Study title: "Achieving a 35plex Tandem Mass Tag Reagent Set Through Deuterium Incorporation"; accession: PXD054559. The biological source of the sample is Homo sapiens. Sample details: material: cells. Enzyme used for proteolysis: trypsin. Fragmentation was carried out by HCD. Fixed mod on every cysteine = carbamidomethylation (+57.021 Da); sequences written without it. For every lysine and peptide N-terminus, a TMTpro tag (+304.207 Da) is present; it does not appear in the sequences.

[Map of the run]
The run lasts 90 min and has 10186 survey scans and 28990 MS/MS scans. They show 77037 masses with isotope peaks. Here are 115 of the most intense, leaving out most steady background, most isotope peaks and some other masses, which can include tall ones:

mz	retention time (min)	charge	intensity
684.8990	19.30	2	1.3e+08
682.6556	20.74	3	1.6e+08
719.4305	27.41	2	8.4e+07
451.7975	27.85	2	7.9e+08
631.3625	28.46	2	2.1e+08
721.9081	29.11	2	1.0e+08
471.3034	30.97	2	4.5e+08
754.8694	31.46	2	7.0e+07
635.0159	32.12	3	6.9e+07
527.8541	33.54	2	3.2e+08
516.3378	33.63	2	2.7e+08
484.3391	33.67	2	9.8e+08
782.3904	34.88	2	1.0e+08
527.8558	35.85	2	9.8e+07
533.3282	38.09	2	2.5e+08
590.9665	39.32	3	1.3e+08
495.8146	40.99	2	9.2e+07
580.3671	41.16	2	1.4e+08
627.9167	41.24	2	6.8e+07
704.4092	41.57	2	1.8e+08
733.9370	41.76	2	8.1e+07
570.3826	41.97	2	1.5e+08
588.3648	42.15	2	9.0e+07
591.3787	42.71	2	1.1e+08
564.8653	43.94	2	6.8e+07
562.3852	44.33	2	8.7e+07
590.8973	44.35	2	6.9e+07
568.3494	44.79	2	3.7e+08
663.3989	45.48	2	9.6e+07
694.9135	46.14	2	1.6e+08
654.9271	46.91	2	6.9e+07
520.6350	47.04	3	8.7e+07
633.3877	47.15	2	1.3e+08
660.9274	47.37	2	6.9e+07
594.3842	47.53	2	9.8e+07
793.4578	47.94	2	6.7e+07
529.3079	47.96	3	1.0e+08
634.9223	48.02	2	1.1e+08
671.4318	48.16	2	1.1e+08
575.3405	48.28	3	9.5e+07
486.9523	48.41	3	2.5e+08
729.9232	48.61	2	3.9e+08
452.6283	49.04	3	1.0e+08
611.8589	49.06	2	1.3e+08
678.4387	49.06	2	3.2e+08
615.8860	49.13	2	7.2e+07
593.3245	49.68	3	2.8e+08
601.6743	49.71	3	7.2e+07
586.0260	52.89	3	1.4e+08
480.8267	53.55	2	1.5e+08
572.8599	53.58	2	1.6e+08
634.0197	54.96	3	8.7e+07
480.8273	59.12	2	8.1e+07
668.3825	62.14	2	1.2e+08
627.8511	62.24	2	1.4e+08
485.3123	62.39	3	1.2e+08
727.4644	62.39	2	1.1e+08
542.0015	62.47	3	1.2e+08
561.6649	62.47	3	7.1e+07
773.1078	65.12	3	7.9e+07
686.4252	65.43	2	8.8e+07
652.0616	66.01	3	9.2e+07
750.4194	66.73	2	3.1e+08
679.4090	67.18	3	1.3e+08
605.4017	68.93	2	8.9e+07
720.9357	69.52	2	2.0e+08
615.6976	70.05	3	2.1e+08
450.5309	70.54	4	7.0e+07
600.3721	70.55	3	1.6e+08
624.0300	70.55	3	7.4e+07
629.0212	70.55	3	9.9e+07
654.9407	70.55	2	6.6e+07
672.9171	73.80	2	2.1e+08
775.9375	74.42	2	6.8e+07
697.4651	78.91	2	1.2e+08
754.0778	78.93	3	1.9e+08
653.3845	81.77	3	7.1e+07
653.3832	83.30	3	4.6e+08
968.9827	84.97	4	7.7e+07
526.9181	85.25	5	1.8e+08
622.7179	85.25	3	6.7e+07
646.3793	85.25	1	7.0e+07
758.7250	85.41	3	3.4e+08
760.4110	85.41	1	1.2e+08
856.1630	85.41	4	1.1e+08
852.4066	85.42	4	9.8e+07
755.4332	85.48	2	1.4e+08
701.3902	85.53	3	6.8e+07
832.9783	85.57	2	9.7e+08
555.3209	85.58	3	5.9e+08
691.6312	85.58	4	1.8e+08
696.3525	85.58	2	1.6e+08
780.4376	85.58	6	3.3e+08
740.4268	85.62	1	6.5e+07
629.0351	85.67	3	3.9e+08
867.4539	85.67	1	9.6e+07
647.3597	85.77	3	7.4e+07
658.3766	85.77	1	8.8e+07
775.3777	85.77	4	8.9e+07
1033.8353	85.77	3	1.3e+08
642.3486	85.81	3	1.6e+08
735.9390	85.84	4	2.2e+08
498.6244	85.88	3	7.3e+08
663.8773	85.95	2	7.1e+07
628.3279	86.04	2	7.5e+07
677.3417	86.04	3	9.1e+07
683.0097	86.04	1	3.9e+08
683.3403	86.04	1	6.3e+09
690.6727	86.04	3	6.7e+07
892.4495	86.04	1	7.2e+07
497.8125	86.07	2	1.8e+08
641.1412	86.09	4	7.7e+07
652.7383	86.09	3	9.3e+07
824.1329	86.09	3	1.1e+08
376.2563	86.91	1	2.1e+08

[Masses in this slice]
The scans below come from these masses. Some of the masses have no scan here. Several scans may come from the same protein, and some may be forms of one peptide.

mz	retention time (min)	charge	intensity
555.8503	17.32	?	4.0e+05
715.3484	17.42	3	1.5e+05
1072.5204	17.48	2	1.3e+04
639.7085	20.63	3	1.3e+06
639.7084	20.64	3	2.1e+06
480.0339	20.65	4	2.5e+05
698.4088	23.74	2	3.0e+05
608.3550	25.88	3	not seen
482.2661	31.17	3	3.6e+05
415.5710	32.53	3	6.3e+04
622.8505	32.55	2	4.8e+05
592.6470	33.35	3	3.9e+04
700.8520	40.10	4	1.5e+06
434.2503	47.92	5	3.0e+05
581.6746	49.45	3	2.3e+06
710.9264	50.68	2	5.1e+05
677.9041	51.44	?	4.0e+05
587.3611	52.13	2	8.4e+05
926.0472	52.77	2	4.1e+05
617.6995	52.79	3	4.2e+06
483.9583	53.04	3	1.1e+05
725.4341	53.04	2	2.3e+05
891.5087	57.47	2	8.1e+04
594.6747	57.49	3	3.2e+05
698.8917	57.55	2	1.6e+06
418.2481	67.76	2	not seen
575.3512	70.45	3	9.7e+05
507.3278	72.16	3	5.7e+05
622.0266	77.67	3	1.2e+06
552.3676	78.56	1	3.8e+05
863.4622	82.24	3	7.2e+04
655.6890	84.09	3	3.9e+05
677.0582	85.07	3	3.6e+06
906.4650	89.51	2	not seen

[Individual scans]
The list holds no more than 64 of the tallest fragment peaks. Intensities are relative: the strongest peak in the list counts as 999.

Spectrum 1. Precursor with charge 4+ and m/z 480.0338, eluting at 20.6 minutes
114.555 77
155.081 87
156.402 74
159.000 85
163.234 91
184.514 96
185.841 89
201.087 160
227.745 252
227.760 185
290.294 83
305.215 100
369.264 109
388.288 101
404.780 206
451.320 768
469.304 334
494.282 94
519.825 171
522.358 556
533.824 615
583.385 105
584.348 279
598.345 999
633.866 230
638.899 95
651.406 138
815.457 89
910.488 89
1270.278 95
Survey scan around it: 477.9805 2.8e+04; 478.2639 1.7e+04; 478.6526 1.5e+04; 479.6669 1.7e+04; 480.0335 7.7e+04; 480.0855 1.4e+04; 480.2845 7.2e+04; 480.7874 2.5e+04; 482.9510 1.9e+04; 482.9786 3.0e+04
Putative peptide: KAEEEAEAK
Est. probability: 99%
From: Probable ATP-dependent RNA helicase DDX23 (DDX23, Q9BUQ8)
Explained peaks:
114.555 77 none
155.081 87 none
156.402 74 none
159.000 85 none
163.234 91 none
184.514 96 none
185.841 89 none
201.087 160 int(AE)
227.745 252 none
227.760 185 none
290.294 83 none
305.215 100 tag ion
369.264 109 b1++
388.288 101 none
404.780 206 b2++
451.320 768 y1
469.304 334 b3++
494.282 94 none
519.825 171 none
522.358 556 y2
533.824 615 b4++
583.385 105 none
584.348 279 none
598.345 999 b5++
633.866 230 b6++
638.899 95 none
651.406 138 y3
815.457 89 none
910.488 89 none
1270.278 95 none

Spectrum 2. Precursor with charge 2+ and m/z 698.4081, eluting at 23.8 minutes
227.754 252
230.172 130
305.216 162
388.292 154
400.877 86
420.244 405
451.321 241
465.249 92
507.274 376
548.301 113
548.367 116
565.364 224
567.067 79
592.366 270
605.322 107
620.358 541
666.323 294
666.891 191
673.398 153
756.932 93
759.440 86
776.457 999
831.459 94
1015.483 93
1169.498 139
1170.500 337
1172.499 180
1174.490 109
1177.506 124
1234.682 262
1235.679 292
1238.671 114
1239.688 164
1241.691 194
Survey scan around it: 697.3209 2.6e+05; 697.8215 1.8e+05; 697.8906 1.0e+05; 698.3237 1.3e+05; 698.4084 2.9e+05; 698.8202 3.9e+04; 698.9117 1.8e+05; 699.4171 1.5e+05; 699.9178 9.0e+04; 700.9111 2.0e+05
Putative peptide: DSLPNNK
Est. probability: 95%
From: Regulator of nonsense transcripts 2 (UPF2, Q9HAU5)
Explained peaks:
227.754 252 none
230.172 130 none
305.216 162 tag ion
388.292 154 none
400.877 86 none
420.244 405 b1
451.321 241 y1
465.249 92 none
507.274 376 b2
548.301 113 none
548.367 116 none
565.364 224 y2
567.067 79 none
592.366 270 a3
605.322 107 none
620.358 541 b3
666.323 294 none
666.891 191 none
673.398 153 none
756.932 93 none
759.440 86 y4-NH3
776.457 999 y4
831.459 94 b5
1015.483 93 none
1169.498 139 none
1170.500 337 none
1172.499 180 none
1174.490 109 none
1177.506 124 none
1234.682 262 none
1235.679 292 none
1238.671 114 none
1239.688 164 none
1241.691 194 none

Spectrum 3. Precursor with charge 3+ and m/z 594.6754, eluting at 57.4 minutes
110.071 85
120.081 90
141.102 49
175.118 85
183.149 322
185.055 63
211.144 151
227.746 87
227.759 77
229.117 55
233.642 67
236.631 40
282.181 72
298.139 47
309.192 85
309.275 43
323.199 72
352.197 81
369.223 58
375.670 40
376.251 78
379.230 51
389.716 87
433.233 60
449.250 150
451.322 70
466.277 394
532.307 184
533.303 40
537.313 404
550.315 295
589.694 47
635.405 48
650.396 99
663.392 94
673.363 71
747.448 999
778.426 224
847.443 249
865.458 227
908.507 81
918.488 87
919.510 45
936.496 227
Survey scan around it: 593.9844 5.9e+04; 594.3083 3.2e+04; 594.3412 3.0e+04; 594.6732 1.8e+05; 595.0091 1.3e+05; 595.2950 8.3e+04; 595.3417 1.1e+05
Putative peptide: ASSLDSAVPIAPPPR
Est. probability: 99%
From: E3 ubiquitin-protein ligase SH3RF1 (SH3RF1, Q7Z6J0)
Explained peaks:
110.071 85 none
120.081 90 none
141.102 49 none
175.118 85 y1
183.149 322 int(PI-CO)
185.055 63 none
211.144 151 int(PI)
227.746 87 none
227.759 77 none
229.117 55 int(LD)
233.642 67 y4++
236.631 40 none
282.181 72 int(PIA)
298.139 47 none
309.192 85 none
309.275 43 none
323.199 72 none
352.197 81 y3-NH3
369.223 58 y3
375.670 40 none
376.251 78 b1
379.230 51 int(PIAP)
389.716 87 none
433.233 60 none
449.250 150 y4-NH3
451.322 70 none
466.277 394 y4
532.307 184 b3-H2O
533.303 40 none
537.313 404 y5
550.315 295 b3
589.694 47 none
635.405 48 a4
650.396 99 y6
663.392 94 b4
673.363 71 none
747.448 999 y7
778.426 224 b5
847.443 249 b6-H2O
865.458 227 b6
908.507 81 none
918.488 87 b7-H2O
919.510 45 none
936.496 227 b7

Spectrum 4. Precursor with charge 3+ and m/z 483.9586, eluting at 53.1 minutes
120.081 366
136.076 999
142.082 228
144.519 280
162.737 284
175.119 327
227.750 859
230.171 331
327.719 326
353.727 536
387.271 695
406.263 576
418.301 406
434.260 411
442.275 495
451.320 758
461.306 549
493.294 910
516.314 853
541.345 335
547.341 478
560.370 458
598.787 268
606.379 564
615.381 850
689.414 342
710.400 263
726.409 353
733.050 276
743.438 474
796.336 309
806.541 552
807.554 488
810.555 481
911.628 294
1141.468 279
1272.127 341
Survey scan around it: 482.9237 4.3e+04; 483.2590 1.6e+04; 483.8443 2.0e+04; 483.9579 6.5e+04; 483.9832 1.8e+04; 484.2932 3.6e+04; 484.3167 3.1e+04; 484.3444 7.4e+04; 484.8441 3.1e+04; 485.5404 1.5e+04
Putative peptide: TSLTQVEIVR
Est. probability: 99%
From: Rho guanine nucleotide exchange factor 26 (ARHGEF26, Q96DR7)
Explained peaks:
120.081 366 none
136.076 999 none
142.082 228 none
144.519 280 none
162.737 284 none
175.119 327 y1
227.750 859 none
230.171 331 none
327.719 326 none
353.727 536 none
387.271 695 y3
406.263 576 b1
418.301 406 none
434.260 411 none
442.275 495 none
451.320 758 none
461.306 549 none
493.294 910 b2
516.314 853 y4
541.345 335 none
547.341 478 none
560.370 458 none
598.787 268 none
606.379 564 b3
615.381 850 y5
689.414 342 b4-H2O
710.400 263 none
726.409 353 y6-NH3
733.050 276 none
743.438 474 y6
796.336 309 none
806.541 552 none
807.554 488 none
810.555 481 none
911.628 294 none
1141.468 279 none
1272.127 341 none

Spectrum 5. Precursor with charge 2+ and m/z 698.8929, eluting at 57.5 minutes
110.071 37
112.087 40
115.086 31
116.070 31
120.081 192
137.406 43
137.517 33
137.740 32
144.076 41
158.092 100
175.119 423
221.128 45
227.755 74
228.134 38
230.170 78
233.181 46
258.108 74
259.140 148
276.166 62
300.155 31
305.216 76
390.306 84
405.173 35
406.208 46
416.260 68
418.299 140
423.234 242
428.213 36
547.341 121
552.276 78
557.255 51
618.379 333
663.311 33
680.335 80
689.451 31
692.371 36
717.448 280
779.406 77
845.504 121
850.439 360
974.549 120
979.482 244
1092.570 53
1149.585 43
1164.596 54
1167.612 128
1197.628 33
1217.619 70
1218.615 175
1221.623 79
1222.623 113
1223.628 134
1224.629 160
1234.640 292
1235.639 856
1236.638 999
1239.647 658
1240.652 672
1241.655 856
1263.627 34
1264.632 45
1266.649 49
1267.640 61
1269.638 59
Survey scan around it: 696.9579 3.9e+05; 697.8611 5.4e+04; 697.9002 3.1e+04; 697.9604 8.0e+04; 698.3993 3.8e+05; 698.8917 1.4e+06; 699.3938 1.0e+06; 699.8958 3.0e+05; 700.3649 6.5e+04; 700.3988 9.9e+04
Putative peptide: IEAVQEFTR
Est. probability: 99%
From: DENN domain-containing protein 10 (DENND10, Q8TCE6) (or a close relative)
Explained peaks:
110.071 37 none
112.087 40 imm. R-NH3
115.086 31 none
116.070 31 none
120.081 192 imm. F
137.406 43 none
137.517 33 none
137.740 32 none
144.076 41 none
158.092 100 y1-NH3
175.119 423 y1
221.128 45 none
227.755 74 none
228.134 38 none
230.170 78 none
233.181 46 none
258.108 74 none
259.140 148 y2-NH3
276.166 62 y2
300.155 31 int(EAV)
305.216 76 tag ion
390.306 84 a1
405.173 35 int(QEF)
406.208 46 y3-NH3
416.260 68 none
418.299 140 b1
423.234 242 y3
428.213 36 int(EAVQ)
547.341 121 b2
552.276 78 y4
557.255 51 none
618.379 333 b3
663.311 33 y5-NH3
680.335 80 y5
689.451 31 a4
692.371 36 none
717.448 280 b4
779.406 77 y6
845.504 121 b5
850.439 360 y7
974.549 120 b6
979.482 244 y8
1092.570 53 none
1149.585 43 none
1164.596 54 none
1167.612 128 none
1197.628 33 none
1217.619 70 none
1218.615 175 none
1221.623 79 none
1222.623 113 none
1223.628 134 none
1224.629 160 none
1234.640 292 none
1235.639 856 none
1236.638 999 none
1239.647 658 none
1240.652 672 none
1241.655 856 none
1263.627 34 none
1264.632 45 none
1266.649 49 none
1267.640 61 none
1269.638 59 none

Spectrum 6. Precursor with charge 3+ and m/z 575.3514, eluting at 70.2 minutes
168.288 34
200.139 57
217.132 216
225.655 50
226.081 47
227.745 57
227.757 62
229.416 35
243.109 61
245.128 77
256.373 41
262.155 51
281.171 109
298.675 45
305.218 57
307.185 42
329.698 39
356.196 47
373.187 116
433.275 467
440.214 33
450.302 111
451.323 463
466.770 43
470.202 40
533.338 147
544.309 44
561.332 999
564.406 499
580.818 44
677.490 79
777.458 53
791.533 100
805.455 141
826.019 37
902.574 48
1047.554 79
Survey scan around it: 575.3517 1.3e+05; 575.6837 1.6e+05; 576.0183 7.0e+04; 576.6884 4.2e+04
Putative peptide: QQPFQNLLK
Est. probability: 99%
From: Regulator of nonsense transcripts 2 (UPF2, Q9HAU5)
Explained peaks:
168.288 34 none
200.139 57 none
217.132 216 int(PF-CO)
225.655 50 none
226.081 47 none
227.745 57 none
227.757 62 none
229.416 35 none
243.109 61 int(QN)
245.128 77 int(PF)
256.373 41 none
262.155 51 none
281.171 109 none
298.675 45 none
305.218 57 tag ion
307.185 42 none
329.698 39 none
356.196 47 int(QNL)
373.187 116 int(QPF)
433.275 467 b1
440.214 33 none
450.302 111 none
451.323 463 y1
466.770 43 none
470.202 40 none
533.338 147 a2
544.309 44 b2-NH3
561.332 999 b2
564.406 499 y2
580.818 44 none
677.490 79 y3
777.458 53 a4
791.533 100 y4
805.455 141 b4
826.019 37 none
902.574 48 y5-NH3
1047.554 79 b6

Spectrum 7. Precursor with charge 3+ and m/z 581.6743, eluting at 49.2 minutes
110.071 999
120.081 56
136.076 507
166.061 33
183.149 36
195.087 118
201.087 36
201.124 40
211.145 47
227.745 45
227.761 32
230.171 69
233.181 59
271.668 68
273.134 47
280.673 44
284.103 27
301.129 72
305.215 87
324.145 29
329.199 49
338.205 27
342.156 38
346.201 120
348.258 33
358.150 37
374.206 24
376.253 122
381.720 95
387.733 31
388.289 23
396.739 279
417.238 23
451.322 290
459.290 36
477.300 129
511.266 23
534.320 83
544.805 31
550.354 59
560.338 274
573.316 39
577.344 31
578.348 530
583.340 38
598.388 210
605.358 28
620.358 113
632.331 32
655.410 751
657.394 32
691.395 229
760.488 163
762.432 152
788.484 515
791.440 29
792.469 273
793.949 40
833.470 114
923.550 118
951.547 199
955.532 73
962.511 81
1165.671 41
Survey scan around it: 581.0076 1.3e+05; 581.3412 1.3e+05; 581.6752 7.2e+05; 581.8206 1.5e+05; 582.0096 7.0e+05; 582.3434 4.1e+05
Putative peptide: ATTPLYHGFK
Est. probability: 99%
From: E3 ubiquitin-protein ligase UBR4 (UBR4, Q5T4S7)
Explained peaks:
110.071 999 imm. H
120.081 56 imm. F
136.076 507 imm. Y
166.061 33 none
183.149 36 int(PL-CO)
195.087 118 int(HG)
201.087 36 none
201.124 40 none
211.145 47 int(PL)
227.745 45 none
227.761 32 none
230.171 69 none
233.181 59 none
271.668 68 none
273.134 47 int(YH-CO)
280.673 44 none
284.103 27 none
301.129 72 int(YH)
305.215 87 tag ion
324.145 29 none
329.199 49 none
338.205 27 none
342.156 38 int(HGF)
346.201 120 none
348.258 33 a1
358.150 37 int(YHG)
374.206 24 int(PLY)
376.253 122 b1
381.720 95 none
387.733 31 none
388.289 23 none
396.739 279 y4++
417.238 23 none
451.322 290 y1
459.290 36 b2-H2O
477.300 129 b2
511.266 23 int(PLYH)
534.320 83 none
544.805 31 b7++
550.354 59 a3
560.338 274 b3-H2O
573.316 39 b8++
577.344 31 none
578.348 530 b3
583.340 38 y7++
598.388 210 y2
605.358 28 none
620.358 113 none
632.331 32 none
655.410 751 y3
657.394 32 b4-H2O
691.395 229 none
760.488 163 a5
762.432 152 none
788.484 515 b5
791.440 29 none
792.469 273 y4
793.949 40 none
833.470 114 none
923.550 118 a6
951.547 199 b6
955.532 73 y5
962.511 81 none
1165.671 41 y7

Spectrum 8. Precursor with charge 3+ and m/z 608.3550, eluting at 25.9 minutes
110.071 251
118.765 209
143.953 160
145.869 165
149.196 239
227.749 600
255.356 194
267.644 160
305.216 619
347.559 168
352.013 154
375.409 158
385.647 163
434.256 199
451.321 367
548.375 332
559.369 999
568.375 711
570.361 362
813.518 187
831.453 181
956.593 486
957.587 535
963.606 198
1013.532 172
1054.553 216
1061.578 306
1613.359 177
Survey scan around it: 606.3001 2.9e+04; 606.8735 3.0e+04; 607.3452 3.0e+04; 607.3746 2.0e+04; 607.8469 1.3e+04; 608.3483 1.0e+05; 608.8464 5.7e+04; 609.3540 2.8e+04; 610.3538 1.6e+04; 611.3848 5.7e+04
Putative peptide: unidentified

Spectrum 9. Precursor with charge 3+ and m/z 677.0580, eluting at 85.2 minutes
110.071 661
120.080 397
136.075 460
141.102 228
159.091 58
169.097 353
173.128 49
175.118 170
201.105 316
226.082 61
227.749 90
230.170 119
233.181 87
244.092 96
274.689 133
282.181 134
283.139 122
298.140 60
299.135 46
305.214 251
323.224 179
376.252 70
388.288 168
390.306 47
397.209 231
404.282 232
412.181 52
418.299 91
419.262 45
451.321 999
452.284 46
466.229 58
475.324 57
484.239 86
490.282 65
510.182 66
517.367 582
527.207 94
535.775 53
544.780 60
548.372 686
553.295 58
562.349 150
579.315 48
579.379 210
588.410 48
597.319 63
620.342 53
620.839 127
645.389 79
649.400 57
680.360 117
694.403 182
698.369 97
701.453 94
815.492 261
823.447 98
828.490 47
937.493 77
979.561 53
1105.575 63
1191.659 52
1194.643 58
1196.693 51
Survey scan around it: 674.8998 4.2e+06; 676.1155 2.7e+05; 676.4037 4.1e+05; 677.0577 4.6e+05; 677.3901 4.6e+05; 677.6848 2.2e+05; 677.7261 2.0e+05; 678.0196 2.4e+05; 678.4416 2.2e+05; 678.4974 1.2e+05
Putative peptide: VLPSNYNFEIPK
Est. probability: 99%
From: 2-(3-amino-3-carboxypropyl)histidine synthase subunit 1 (DPH1, Q9BZG8)
Explained peaks:
110.071 661 none
120.080 397 imm. F
136.075 460 imm. Y
141.102 228 none
159.091 58 none
169.097 353 none
173.128 49 none
175.118 170 none
201.105 316 none
226.082 61 none
227.749 90 none
230.170 119 none
233.181 87 none
244.092 96 none
274.689 133 y2++
282.181 134 none
283.139 122 none
298.140 60 none
299.135 46 int(PSN)
305.214 251 tag ion
323.224 179 none
376.252 70 none
388.288 168 none
390.306 47 none
397.209 231 none
404.282 232 b1
412.181 52 none
418.299 91 none
419.262 45 none
451.321 999 y1
452.284 46 none
466.229 58 none
475.324 57 none
484.239 86 none
490.282 65 none
510.182 66 none
517.367 582 b2
527.207 94 none
535.775 53 none
544.780 60 none
548.372 686 y2
553.295 58 none
562.349 150 none
579.315 48 none
579.379 210 none
588.410 48 none
597.319 63 none
620.342 53 none
620.839 127 none
645.389 79 none
649.400 57 none
680.360 117 none
694.403 182 none
698.369 97 none
701.453 94 b4
815.492 261 b5
823.447 98 none
828.490 47 none
937.493 77 none
979.561 53 none
1105.575 63 none
1191.659 52 none
1194.643 58 none
1196.693 51 none

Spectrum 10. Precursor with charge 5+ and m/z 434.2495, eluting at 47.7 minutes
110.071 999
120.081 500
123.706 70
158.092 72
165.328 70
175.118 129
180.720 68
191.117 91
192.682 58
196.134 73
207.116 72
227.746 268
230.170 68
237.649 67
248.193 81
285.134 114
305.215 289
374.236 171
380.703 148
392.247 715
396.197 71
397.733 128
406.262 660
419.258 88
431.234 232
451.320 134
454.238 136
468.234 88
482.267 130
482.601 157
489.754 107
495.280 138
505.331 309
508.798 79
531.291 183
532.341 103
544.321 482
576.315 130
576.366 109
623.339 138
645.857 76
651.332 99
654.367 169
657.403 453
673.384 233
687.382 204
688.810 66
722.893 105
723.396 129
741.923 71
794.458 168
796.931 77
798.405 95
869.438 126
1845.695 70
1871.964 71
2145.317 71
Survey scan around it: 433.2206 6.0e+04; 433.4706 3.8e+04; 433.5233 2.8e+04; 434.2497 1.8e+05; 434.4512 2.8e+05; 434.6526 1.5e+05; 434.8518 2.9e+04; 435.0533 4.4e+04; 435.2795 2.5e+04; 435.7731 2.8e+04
Putative peptide: SLAFHRPPYHLLQQR
Est. probability: 99%
From: Enhancer of mRNA-decapping protein 4 (EDC4, Q6P2E9)
Explained peaks:
110.071 999 imm. H
120.081 500 imm. F
123.706 70 none
158.092 72 y1-NH3
165.328 70 none
175.118 129 y1
180.720 68 none
191.117 91 none
192.682 58 none
196.134 73 none
207.116 72 none
227.746 268 none
230.170 68 none
237.649 67 none
248.193 81 none
285.134 114 int(FH)
305.215 289 tag ion
374.236 171 none
380.703 148 none
392.247 715 b1
396.197 71 none
397.733 128 y6++
406.262 660 none
419.258 88 none
431.234 232 y3
451.320 134 none
454.238 136 none
468.234 88 none
482.267 130 y11+++
482.601 157 y11+++ M+1
489.754 107 none
495.280 138 none
505.331 309 b2
508.798 79 b6++
531.291 183 y12+++
532.341 103 none
544.321 482 y4
576.315 130 y9++
576.366 109 b3
623.339 138 none
645.857 76 y10-NH3++
651.332 99 none
654.367 169 y10++
657.403 453 y5
673.384 233 none
687.382 204 b9++
688.810 66 none
722.893 105 y11++
723.396 129 y11++ M+1
741.923 71 none
794.458 168 y6
796.931 77 none
798.405 95 none
869.438 126 none
1845.695 70 none
1871.964 71 none
2145.317 71 none

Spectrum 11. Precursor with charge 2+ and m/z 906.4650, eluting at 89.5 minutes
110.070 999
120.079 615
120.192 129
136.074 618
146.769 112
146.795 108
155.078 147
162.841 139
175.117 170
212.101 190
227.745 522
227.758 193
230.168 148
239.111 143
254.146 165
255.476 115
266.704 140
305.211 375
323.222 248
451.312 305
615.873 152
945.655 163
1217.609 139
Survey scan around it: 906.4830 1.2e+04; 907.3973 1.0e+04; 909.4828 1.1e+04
Putative peptide: no peptide assigned

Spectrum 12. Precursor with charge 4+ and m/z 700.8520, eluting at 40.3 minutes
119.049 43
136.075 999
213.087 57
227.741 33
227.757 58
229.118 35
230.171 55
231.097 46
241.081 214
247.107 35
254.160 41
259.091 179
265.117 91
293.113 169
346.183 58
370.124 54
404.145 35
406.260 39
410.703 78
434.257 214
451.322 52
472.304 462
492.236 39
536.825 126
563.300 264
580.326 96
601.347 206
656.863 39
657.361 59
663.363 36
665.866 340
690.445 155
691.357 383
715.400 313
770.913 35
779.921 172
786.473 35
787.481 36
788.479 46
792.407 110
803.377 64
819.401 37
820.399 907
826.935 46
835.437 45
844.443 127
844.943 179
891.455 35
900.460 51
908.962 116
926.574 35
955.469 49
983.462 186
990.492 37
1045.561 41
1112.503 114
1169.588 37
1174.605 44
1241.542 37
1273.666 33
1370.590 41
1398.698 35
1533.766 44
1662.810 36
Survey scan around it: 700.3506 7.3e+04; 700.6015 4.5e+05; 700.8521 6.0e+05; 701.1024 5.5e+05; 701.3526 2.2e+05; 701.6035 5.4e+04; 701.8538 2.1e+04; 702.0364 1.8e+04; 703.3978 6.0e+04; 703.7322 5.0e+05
Putative peptide: EEQEYEEEVEEEPRPAAK as its M+1 isotope
Est. probability: 99%
From: Band 4.1-like protein 2 (EPB41L2, O43491)
Explained peaks:
119.049 43 none
136.075 999 imm. Y
213.087 57 none
227.741 33 none
227.757 58 none
229.118 35 int(EV)
230.171 55 none
231.097 46 int(EE-CO)
241.081 214 int(EE-H2O)
247.107 35 none
254.160 41 int(PR)
259.091 179 int(EE)
265.117 91 int(EY-CO)
293.113 169 int(EY)
346.183 58 none
370.124 54 none
404.145 35 none
406.260 39 a1
410.703 78 none
434.257 214 b1
451.322 52 y1
472.304 462 y6++
492.236 39 none
536.825 126 y7++
563.300 264 b2
580.326 96 none
601.347 206 y8++
656.863 39 y9-H2O++
657.361 59 y9-H2O++ M+1
663.363 36 a3
665.866 340 y9++
690.445 155 y4
691.357 383 b3
715.400 313 y10++
770.913 35 y11-H2O++
779.921 172 y11++
786.473 35 none
787.481 36 none
788.479 46 none
792.407 110 a4
803.377 64 b4-NH3
819.401 37 none
820.399 907 b4
826.935 46 none
835.437 45 y12-H2O++
844.443 127 y12++
844.943 179 y12++ M+1
891.455 35 none
900.460 51 none
908.962 116 y13++
926.574 35 y6-NH3
955.469 49 a5
983.462 186 b5
990.492 37 y14++
1045.561 41 none
1112.503 114 b6
1169.588 37 none
1174.605 44 none
1241.542 37 b7
1273.666 33 none
1370.590 41 b8
1398.698 35 none
1533.766 44 none
1662.810 36 none

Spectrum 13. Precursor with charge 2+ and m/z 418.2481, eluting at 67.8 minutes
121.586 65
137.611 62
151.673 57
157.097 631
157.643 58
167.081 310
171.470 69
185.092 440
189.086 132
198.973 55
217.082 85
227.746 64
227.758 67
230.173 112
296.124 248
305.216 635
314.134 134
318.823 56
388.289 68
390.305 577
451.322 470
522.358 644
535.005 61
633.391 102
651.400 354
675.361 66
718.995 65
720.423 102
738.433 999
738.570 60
Putative peptide: none found

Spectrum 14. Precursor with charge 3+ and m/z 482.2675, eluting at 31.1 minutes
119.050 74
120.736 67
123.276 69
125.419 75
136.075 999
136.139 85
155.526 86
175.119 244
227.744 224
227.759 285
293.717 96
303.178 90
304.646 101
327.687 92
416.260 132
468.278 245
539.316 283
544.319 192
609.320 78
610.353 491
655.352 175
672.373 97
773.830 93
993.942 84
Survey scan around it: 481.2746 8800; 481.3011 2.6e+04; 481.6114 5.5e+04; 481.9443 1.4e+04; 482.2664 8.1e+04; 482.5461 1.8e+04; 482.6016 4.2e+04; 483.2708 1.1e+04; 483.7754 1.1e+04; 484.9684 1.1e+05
Putative peptide: YAAYQQLQR
Est. probability: 99%
From: Sulfiredoxin-1 (SRXN1, Q9BYN0)
Explained peaks:
119.050 74 none
120.736 67 none
123.276 69 none
125.419 75 none
136.075 999 imm. Y
136.139 85 none
155.526 86 none
175.119 244 y1
227.744 224 none
227.759 285 none
293.717 96 none
303.178 90 y2
304.646 101 none
327.687 92 none
416.260 132 y3
468.278 245 b1
539.316 283 b2
544.319 192 y4
609.320 78 none
610.353 491 b3
655.352 175 y5-NH3
672.373 97 y5
773.830 93 none
993.942 84 none

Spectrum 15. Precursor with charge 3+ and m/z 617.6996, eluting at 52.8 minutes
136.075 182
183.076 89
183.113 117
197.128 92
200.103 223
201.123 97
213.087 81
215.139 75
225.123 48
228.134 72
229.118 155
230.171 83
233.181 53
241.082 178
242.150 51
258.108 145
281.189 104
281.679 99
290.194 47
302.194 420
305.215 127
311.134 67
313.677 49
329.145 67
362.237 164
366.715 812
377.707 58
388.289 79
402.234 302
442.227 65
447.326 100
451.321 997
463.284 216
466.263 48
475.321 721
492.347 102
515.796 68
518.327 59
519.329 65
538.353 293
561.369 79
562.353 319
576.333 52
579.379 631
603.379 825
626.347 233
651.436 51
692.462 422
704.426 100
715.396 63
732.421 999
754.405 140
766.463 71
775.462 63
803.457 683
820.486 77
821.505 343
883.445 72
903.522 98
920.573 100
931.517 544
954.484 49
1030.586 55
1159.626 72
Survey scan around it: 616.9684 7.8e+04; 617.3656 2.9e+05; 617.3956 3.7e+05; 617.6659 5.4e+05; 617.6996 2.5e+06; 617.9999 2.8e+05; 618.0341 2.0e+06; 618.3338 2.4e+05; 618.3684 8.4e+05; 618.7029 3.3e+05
Putative peptide: GIQEAQVELQK
Est. probability: 99%
From: Pyridoxal-dependent decarboxylase domain-containing protein 1 (PDXDC1, Q6P996)
Explained peaks:
136.075 182 none
183.076 89 none
183.113 117 none
197.128 92 none
200.103 223 int(AQ)
201.123 97 int(VE-CO)
213.087 81 none
215.139 75 none
225.123 48 none
228.134 72 int(QV)
229.118 155 int(VE)
230.171 83 none
233.181 53 none
241.082 178 none
242.150 51 int(IQ)
258.108 145 int(QE)
281.189 104 none
281.679 99 y2-NH3++
290.194 47 y2++
302.194 420 none
305.215 127 tag ion
311.134 67 int(QEA-H2O)
313.677 49 none
329.145 67 int(QEA)
362.237 164 b1
366.715 812 none
377.707 58 none
388.289 79 none
402.234 302 none
442.227 65 int(IQEA)
447.326 100 a2
451.321 997 y1
463.284 216 none
466.263 48 none
475.321 721 b2
492.347 102 none
515.796 68 none
518.327 59 none
519.329 65 none
538.353 293 none
561.369 79 y2-H2O
562.353 319 y2-NH3
576.333 52 none
579.379 631 y2
603.379 825 b3
626.347 233 none
651.436 51 none
692.462 422 y3
704.426 100 a4
715.396 63 b4-NH3
732.421 999 b4
754.405 140 none
766.463 71 none
775.462 63 a5
803.457 683 b5
820.486 77 none
821.505 343 y4
883.445 72 none
903.522 98 a6
920.573 100 y5
931.517 544 b6
954.484 49 none
1030.586 55 b7
1159.626 72 b8

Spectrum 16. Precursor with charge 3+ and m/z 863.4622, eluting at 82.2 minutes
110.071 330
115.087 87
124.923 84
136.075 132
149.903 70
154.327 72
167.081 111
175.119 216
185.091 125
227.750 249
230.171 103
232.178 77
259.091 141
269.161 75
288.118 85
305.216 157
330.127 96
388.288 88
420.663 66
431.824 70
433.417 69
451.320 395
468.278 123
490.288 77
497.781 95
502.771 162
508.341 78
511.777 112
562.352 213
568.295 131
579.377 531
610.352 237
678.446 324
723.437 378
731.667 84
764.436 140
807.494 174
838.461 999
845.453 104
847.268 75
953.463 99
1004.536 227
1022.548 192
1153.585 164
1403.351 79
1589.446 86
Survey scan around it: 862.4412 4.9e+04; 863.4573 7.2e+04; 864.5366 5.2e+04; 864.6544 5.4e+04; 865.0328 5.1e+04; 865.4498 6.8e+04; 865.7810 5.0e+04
Putative peptide: YAAIDPSMVSAEELEVQK
Est. probability: 99%
From: Maspardin (SPG21, Q9NZD8)
Explained peaks:
110.071 330 none
115.087 87 none
124.923 84 none
136.075 132 imm. Y
149.903 70 none
154.327 72 none
167.081 111 int(PS-H2O)
175.119 216 none
185.091 125 int(PS)
227.750 249 none
230.171 103 none
232.178 77 none
259.091 141 int(EE)
269.161 75 none
288.118 85 int(SAE)
305.216 157 tag ion
330.127 96 int(AEE)
388.288 88 none
420.663 66 none
431.824 70 none
433.417 69 none
451.320 395 y1
468.278 123 b1
490.288 77 none
497.781 95 none
502.771 162 none
508.341 78 none
511.777 112 none
562.352 213 y2-NH3
568.295 131 none
579.377 531 y2
610.352 237 b3
678.446 324 y3
723.437 378 b4
731.667 84 none
764.436 140 none
807.494 174 y4
838.461 999 b5
845.453 104 none
847.268 75 none
953.463 99 none
1004.536 227 b7-H2O
1022.548 192 b7
1153.585 164 b8
1403.351 79 none
1589.446 86 none

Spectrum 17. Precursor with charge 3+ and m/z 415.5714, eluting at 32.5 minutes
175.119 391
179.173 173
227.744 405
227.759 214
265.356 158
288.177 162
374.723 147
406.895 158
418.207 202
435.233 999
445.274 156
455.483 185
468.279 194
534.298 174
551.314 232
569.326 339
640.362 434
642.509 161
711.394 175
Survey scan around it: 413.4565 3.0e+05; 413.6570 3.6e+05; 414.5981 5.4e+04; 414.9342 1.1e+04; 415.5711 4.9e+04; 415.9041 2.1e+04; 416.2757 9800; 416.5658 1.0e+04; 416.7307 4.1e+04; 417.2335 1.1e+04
Putative peptide: YTAAVPYR
Est. probability: 99%
From: 7-dehydrocholesterol reductase (DHCR7, Q9UBM7)
Explained peaks:
175.119 391 y1
179.173 173 none
227.744 405 none
227.759 214 none
265.356 158 none
288.177 162 none
374.723 147 none
406.895 158 none
418.207 202 y3-NH3
435.233 999 y3
445.274 156 none
455.483 185 none
468.279 194 b1
534.298 174 y4
551.314 232 b2-H2O
569.326 339 b2
640.362 434 b3
642.509 161 none
711.394 175 b4

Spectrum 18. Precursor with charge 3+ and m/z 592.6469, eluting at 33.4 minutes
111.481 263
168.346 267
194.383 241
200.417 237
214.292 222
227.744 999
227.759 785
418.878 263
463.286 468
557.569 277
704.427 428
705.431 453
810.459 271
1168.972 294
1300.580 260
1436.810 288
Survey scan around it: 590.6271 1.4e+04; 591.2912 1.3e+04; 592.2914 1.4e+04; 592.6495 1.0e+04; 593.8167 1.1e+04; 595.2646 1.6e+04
Putative peptide: no reliable match

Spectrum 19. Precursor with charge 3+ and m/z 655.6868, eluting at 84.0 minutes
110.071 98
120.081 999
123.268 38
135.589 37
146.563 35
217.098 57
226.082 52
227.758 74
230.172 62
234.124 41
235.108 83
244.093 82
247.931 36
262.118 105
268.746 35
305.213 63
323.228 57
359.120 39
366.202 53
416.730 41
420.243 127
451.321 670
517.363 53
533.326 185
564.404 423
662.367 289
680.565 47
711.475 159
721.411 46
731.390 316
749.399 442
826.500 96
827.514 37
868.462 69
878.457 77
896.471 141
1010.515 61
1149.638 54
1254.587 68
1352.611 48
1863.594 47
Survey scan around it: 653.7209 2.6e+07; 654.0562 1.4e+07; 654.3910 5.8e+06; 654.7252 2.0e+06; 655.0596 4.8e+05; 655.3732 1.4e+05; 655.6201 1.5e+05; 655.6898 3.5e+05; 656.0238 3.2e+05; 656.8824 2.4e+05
Putative peptide: DLESFNEDFLK
Est. probability: 99%
From: N-alpha-acetyltransferase 16, NatA auxiliary subunit (NAA16, Q6N069)
Explained peaks:
110.071 98 none
120.081 999 imm. F
123.268 38 none
135.589 37 none
146.563 35 none
217.098 57 int(SF-H2O)
226.082 52 int(NE-H2O)
227.758 74 none
230.172 62 none
234.124 41 int(FN-CO)
235.108 83 int(SF)
244.093 82 int(NE)
247.931 36 none
262.118 105 int(FN)
268.746 35 none
305.213 63 tag ion
323.228 57 none
359.120 39 int(NED)
366.202 53 none
416.730 41 none
420.243 127 b1
451.321 670 y1
517.363 53 none
533.326 185 b2
564.404 423 y2
662.367 289 b3
680.565 47 none
711.475 159 y3
721.411 46 a4
731.390 316 b4-H2O
749.399 442 b4
826.500 96 y4
827.514 37 none
868.462 69 none
878.457 77 b5-H2O
896.471 141 b5
1010.515 61 b6
1149.638 54 none
1254.587 68 b8
1352.611 48 none
1863.594 47 none

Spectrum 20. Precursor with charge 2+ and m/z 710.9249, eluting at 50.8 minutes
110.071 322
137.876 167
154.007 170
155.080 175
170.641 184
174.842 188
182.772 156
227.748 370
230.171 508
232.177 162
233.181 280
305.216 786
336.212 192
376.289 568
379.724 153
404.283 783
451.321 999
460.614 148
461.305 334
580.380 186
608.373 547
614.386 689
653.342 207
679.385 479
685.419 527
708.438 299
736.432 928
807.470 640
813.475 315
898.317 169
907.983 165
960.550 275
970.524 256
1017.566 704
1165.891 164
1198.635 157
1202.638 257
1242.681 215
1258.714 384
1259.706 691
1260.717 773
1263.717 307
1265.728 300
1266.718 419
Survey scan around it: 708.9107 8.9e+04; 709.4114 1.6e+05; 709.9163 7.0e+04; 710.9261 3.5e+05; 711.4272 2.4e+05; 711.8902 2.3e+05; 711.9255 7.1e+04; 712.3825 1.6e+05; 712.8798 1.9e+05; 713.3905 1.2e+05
Putative peptide: VGFQAYK
Est. probability: 99%
From: ATP-binding cassette sub-family C member 4 (ABCC4, O15439)
Explained peaks:
110.071 322 none
137.876 167 none
154.007 170 none
155.080 175 none
170.641 184 none
174.842 188 none
182.772 156 none
227.748 370 none
230.171 508 none
232.177 162 none
233.181 280 none
305.216 786 tag ion
336.212 192 none
376.289 568 a1
379.724 153 none
404.283 783 b1
451.321 999 y1
460.614 148 none
461.305 334 b2
580.380 186 a3
608.373 547 b3
614.386 689 y2
653.342 207 none
679.385 479 none
685.419 527 y3
708.438 299 a4
736.432 928 b4
807.470 640 b5
813.475 315 y4
898.317 169 none
907.983 165 none
960.550 275 y5
970.524 256 b6
1017.566 704 y6
1165.891 164 none
1198.635 157 none
1202.638 257 none
1242.681 215 none
1258.714 384 none
1259.706 691 none
1260.717 773 none
1263.717 307 none
1265.728 300 none
1266.718 419 none

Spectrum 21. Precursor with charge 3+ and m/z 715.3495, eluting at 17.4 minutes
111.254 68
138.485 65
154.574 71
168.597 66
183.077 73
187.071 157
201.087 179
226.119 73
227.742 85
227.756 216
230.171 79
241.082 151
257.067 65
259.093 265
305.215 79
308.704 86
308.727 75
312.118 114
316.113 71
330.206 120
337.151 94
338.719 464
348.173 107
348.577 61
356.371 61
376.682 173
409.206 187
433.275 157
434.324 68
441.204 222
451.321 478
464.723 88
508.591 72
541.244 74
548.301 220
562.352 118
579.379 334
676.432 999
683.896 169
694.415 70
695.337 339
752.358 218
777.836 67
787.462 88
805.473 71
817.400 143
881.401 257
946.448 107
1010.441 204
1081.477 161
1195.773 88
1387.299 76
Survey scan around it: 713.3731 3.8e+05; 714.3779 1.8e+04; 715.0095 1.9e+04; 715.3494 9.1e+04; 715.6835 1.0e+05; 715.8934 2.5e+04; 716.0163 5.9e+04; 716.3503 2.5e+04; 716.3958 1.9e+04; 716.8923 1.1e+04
Putative peptide: QDM(ox)GEEAEEEPQK
Est. probability: 99%
From: Band 4.1-like protein 2 (EPB41L2, O43491)
Explained peaks:
111.254 68 none
138.485 65 none
154.574 71 none
168.597 66 none
183.077 73 int(EA-H2O)
187.071 157 int(GE)
201.087 179 int(EA)
226.119 73 int(PQ)
227.742 85 none
227.756 216 none
230.171 79 none
241.082 151 int(EE-H2O)
257.067 65 none
259.093 265 int(EE)
305.215 79 tag ion
308.704 86 none
308.727 75 none
312.118 114 none
316.113 71 int(GEE)
330.206 120 y3-NH3++
337.151 94 none
338.719 464 y3++
348.173 107 none
348.577 61 none
356.371 61 none
376.682 173 none
409.206 187 none
433.275 157 b1
434.324 68 none
441.204 222 none
451.321 478 y1
464.723 88 none
508.591 72 none
541.244 74 none
548.301 220 b2
562.352 118 y2-NH3
579.379 334 y2
676.432 999 y3
683.896 169 none
694.415 70 none
695.337 339 b3
752.358 218 b4
777.836 67 none
787.462 88 y4-H2O
805.473 71 y4
817.400 143 b5-CH4SO
881.401 257 b5
946.448 107 b6-CH4SO
1010.441 204 b6
1081.477 161 b7
1195.773 88 none
1387.299 76 none

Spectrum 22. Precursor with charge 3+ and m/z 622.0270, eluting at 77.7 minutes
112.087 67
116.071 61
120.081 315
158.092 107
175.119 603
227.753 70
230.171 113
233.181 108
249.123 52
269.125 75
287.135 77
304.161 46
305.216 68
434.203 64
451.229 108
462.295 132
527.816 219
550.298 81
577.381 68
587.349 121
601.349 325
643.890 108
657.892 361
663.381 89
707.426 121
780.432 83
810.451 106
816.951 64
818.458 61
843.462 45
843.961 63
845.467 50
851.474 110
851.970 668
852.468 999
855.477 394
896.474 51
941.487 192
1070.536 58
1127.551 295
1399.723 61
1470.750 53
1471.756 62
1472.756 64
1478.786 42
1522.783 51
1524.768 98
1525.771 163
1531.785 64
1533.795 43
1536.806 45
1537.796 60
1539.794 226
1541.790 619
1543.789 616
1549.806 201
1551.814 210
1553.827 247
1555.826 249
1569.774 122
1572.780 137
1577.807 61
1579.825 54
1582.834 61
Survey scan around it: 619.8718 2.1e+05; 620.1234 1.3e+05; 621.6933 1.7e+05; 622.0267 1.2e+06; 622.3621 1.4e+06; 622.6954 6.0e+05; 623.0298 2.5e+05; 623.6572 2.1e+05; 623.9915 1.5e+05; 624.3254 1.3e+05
Putative peptide: KGEMFLVFER
Est. probability: 99%
From: E3 ubiquitin-protein ligase SH3RF1 (SH3RF1, Q7Z6J0)
Explained peaks:
112.087 67 imm. R-NH3
116.071 61 none
120.081 315 imm. F
158.092 107 y1-NH3
175.119 603 y1
227.753 70 none
230.171 113 none
233.181 108 none
249.123 52 none
269.125 75 none
287.135 77 y2-NH3
304.161 46 y2
305.216 68 tag ion
434.203 64 y3-NH3
451.229 108 y3
462.295 132 b3++
527.816 219 b4++
550.298 81 y4
577.381 68 none
587.349 121 none
601.349 325 b5++
643.890 108 none
657.892 361 b6++
663.381 89 y5
707.426 121 b7++
780.432 83 none
810.451 106 y6
816.951 64 none
818.458 61 none
843.462 45 none
843.961 63 none
845.467 50 b9++
851.474 110 none
851.970 668 none
852.468 999 none
855.477 394 none
896.474 51 none
941.487 192 y7
1070.536 58 y8
1127.551 295 y9
1399.723 61 none
1470.750 53 none
1471.756 62 none
1472.756 64 none
1478.786 42 none
1522.783 51 none
1524.768 98 none
1525.771 163 none
1531.785 64 none
1533.795 43 none
1536.806 45 none
1537.796 60 none
1539.794 226 none
1541.790 619 none
1543.789 616 none
1549.806 201 none
1551.814 210 none
1553.827 247 none
1555.826 249 none
1569.774 122 none
1572.780 137 none
1577.807 61 none
1579.825 54 none
1582.834 61 none

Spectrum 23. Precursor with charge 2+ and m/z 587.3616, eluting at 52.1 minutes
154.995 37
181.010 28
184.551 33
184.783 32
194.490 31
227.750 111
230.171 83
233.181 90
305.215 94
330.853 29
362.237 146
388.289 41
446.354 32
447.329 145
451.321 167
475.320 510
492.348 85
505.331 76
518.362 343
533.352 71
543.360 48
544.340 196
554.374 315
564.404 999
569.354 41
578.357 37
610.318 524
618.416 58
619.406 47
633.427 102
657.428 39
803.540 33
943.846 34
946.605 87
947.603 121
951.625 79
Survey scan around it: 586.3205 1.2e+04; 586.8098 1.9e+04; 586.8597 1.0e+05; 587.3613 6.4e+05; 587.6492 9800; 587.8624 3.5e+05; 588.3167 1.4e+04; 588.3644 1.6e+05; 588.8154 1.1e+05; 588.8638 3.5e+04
Putative peptide: no confident match

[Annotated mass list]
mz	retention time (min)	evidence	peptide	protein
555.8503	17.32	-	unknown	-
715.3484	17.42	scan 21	QDM(ox)GEEAEEEPQK	EPB41L2
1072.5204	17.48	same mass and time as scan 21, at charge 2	QDM(ox)GEEAEEEPQK	EPB41L2
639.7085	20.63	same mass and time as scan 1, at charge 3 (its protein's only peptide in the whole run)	KAEEEAEAK	DDX23 (rests on one peptide)
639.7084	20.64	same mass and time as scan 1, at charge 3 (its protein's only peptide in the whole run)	KAEEEAEAK	DDX23 (rests on one peptide)
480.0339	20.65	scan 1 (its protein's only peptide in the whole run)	KAEEEAEAK	DDX23 (rests on one peptide)
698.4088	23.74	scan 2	DSLPNNK	UPF2
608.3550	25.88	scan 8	unknown	-
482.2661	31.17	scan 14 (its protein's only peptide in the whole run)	YAAYQQLQR	SRXN1 (rests on one peptide)
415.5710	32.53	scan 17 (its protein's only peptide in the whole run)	YTAAVPYR	DHCR7 (rests on one peptide)
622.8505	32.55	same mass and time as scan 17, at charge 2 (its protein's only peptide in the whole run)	YTAAVPYR	DHCR7 (rests on one peptide)
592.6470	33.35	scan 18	unknown	-
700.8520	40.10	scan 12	EEQEYEEEVEEEPRPAAK as its M+1 isotope	EPB41L2
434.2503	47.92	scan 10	SLAFHRPPYHLLQQR	EDC4
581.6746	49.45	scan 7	ATTPLYHGFK	UBR4
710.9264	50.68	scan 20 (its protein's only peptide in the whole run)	VGFQAYK	ABCC4 (rests on one peptide)
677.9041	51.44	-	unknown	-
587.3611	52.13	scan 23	unknown	-
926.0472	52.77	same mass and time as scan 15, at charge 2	GIQEAQVELQK	PDXDC1
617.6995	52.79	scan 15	GIQEAQVELQK	PDXDC1
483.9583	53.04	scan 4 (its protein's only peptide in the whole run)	TSLTQVEIVR	ARHGEF26 (rests on one peptide)
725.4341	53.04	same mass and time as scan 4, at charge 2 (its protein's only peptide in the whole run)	TSLTQVEIVR	ARHGEF26 (rests on one peptide)
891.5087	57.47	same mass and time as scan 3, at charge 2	ASSLDSAVPIAPPPR	SH3RF1
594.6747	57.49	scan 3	ASSLDSAVPIAPPPR	SH3RF1
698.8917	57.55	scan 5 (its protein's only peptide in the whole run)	IEAVQEFTR	DENND10 (or a close relative) (rests on one peptide)
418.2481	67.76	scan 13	unknown	-
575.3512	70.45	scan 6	QQPFQNLLK	UPF2
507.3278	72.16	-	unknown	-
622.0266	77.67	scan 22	KGEMFLVFER	SH3RF1
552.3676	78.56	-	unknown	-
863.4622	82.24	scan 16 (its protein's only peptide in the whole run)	YAAIDPSMVSAEELEVQK	SPG21 (rests on one peptide)
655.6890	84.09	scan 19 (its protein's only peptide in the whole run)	DLESFNEDFLK	NAA16 (rests on one peptide)
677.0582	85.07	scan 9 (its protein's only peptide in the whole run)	VLPSNYNFEIPK	DPH1 (rests on one peptide)
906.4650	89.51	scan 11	unknown	-

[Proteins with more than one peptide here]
- Scans 2 and 6: 2 peptides of Regulator of nonsense transcripts 2 (UPF2, Q9HAU5). These scans cover residues 15-21 and 349-357 of its 1272 residues.
- Scans 3 and 22: 2 peptides of E3 ubiquitin-protein ligase SH3RF1 (SH3RF1, Q7Z6J0). These scans cover residues 468-477 and 799-813 of its 888 residues.
- Scans 12 and 21: 2 peptides of Band 4.1-like protein 2 (EPB41L2, O43491). These scans cover residues 769-786 and 836-848 of its 1005 residues.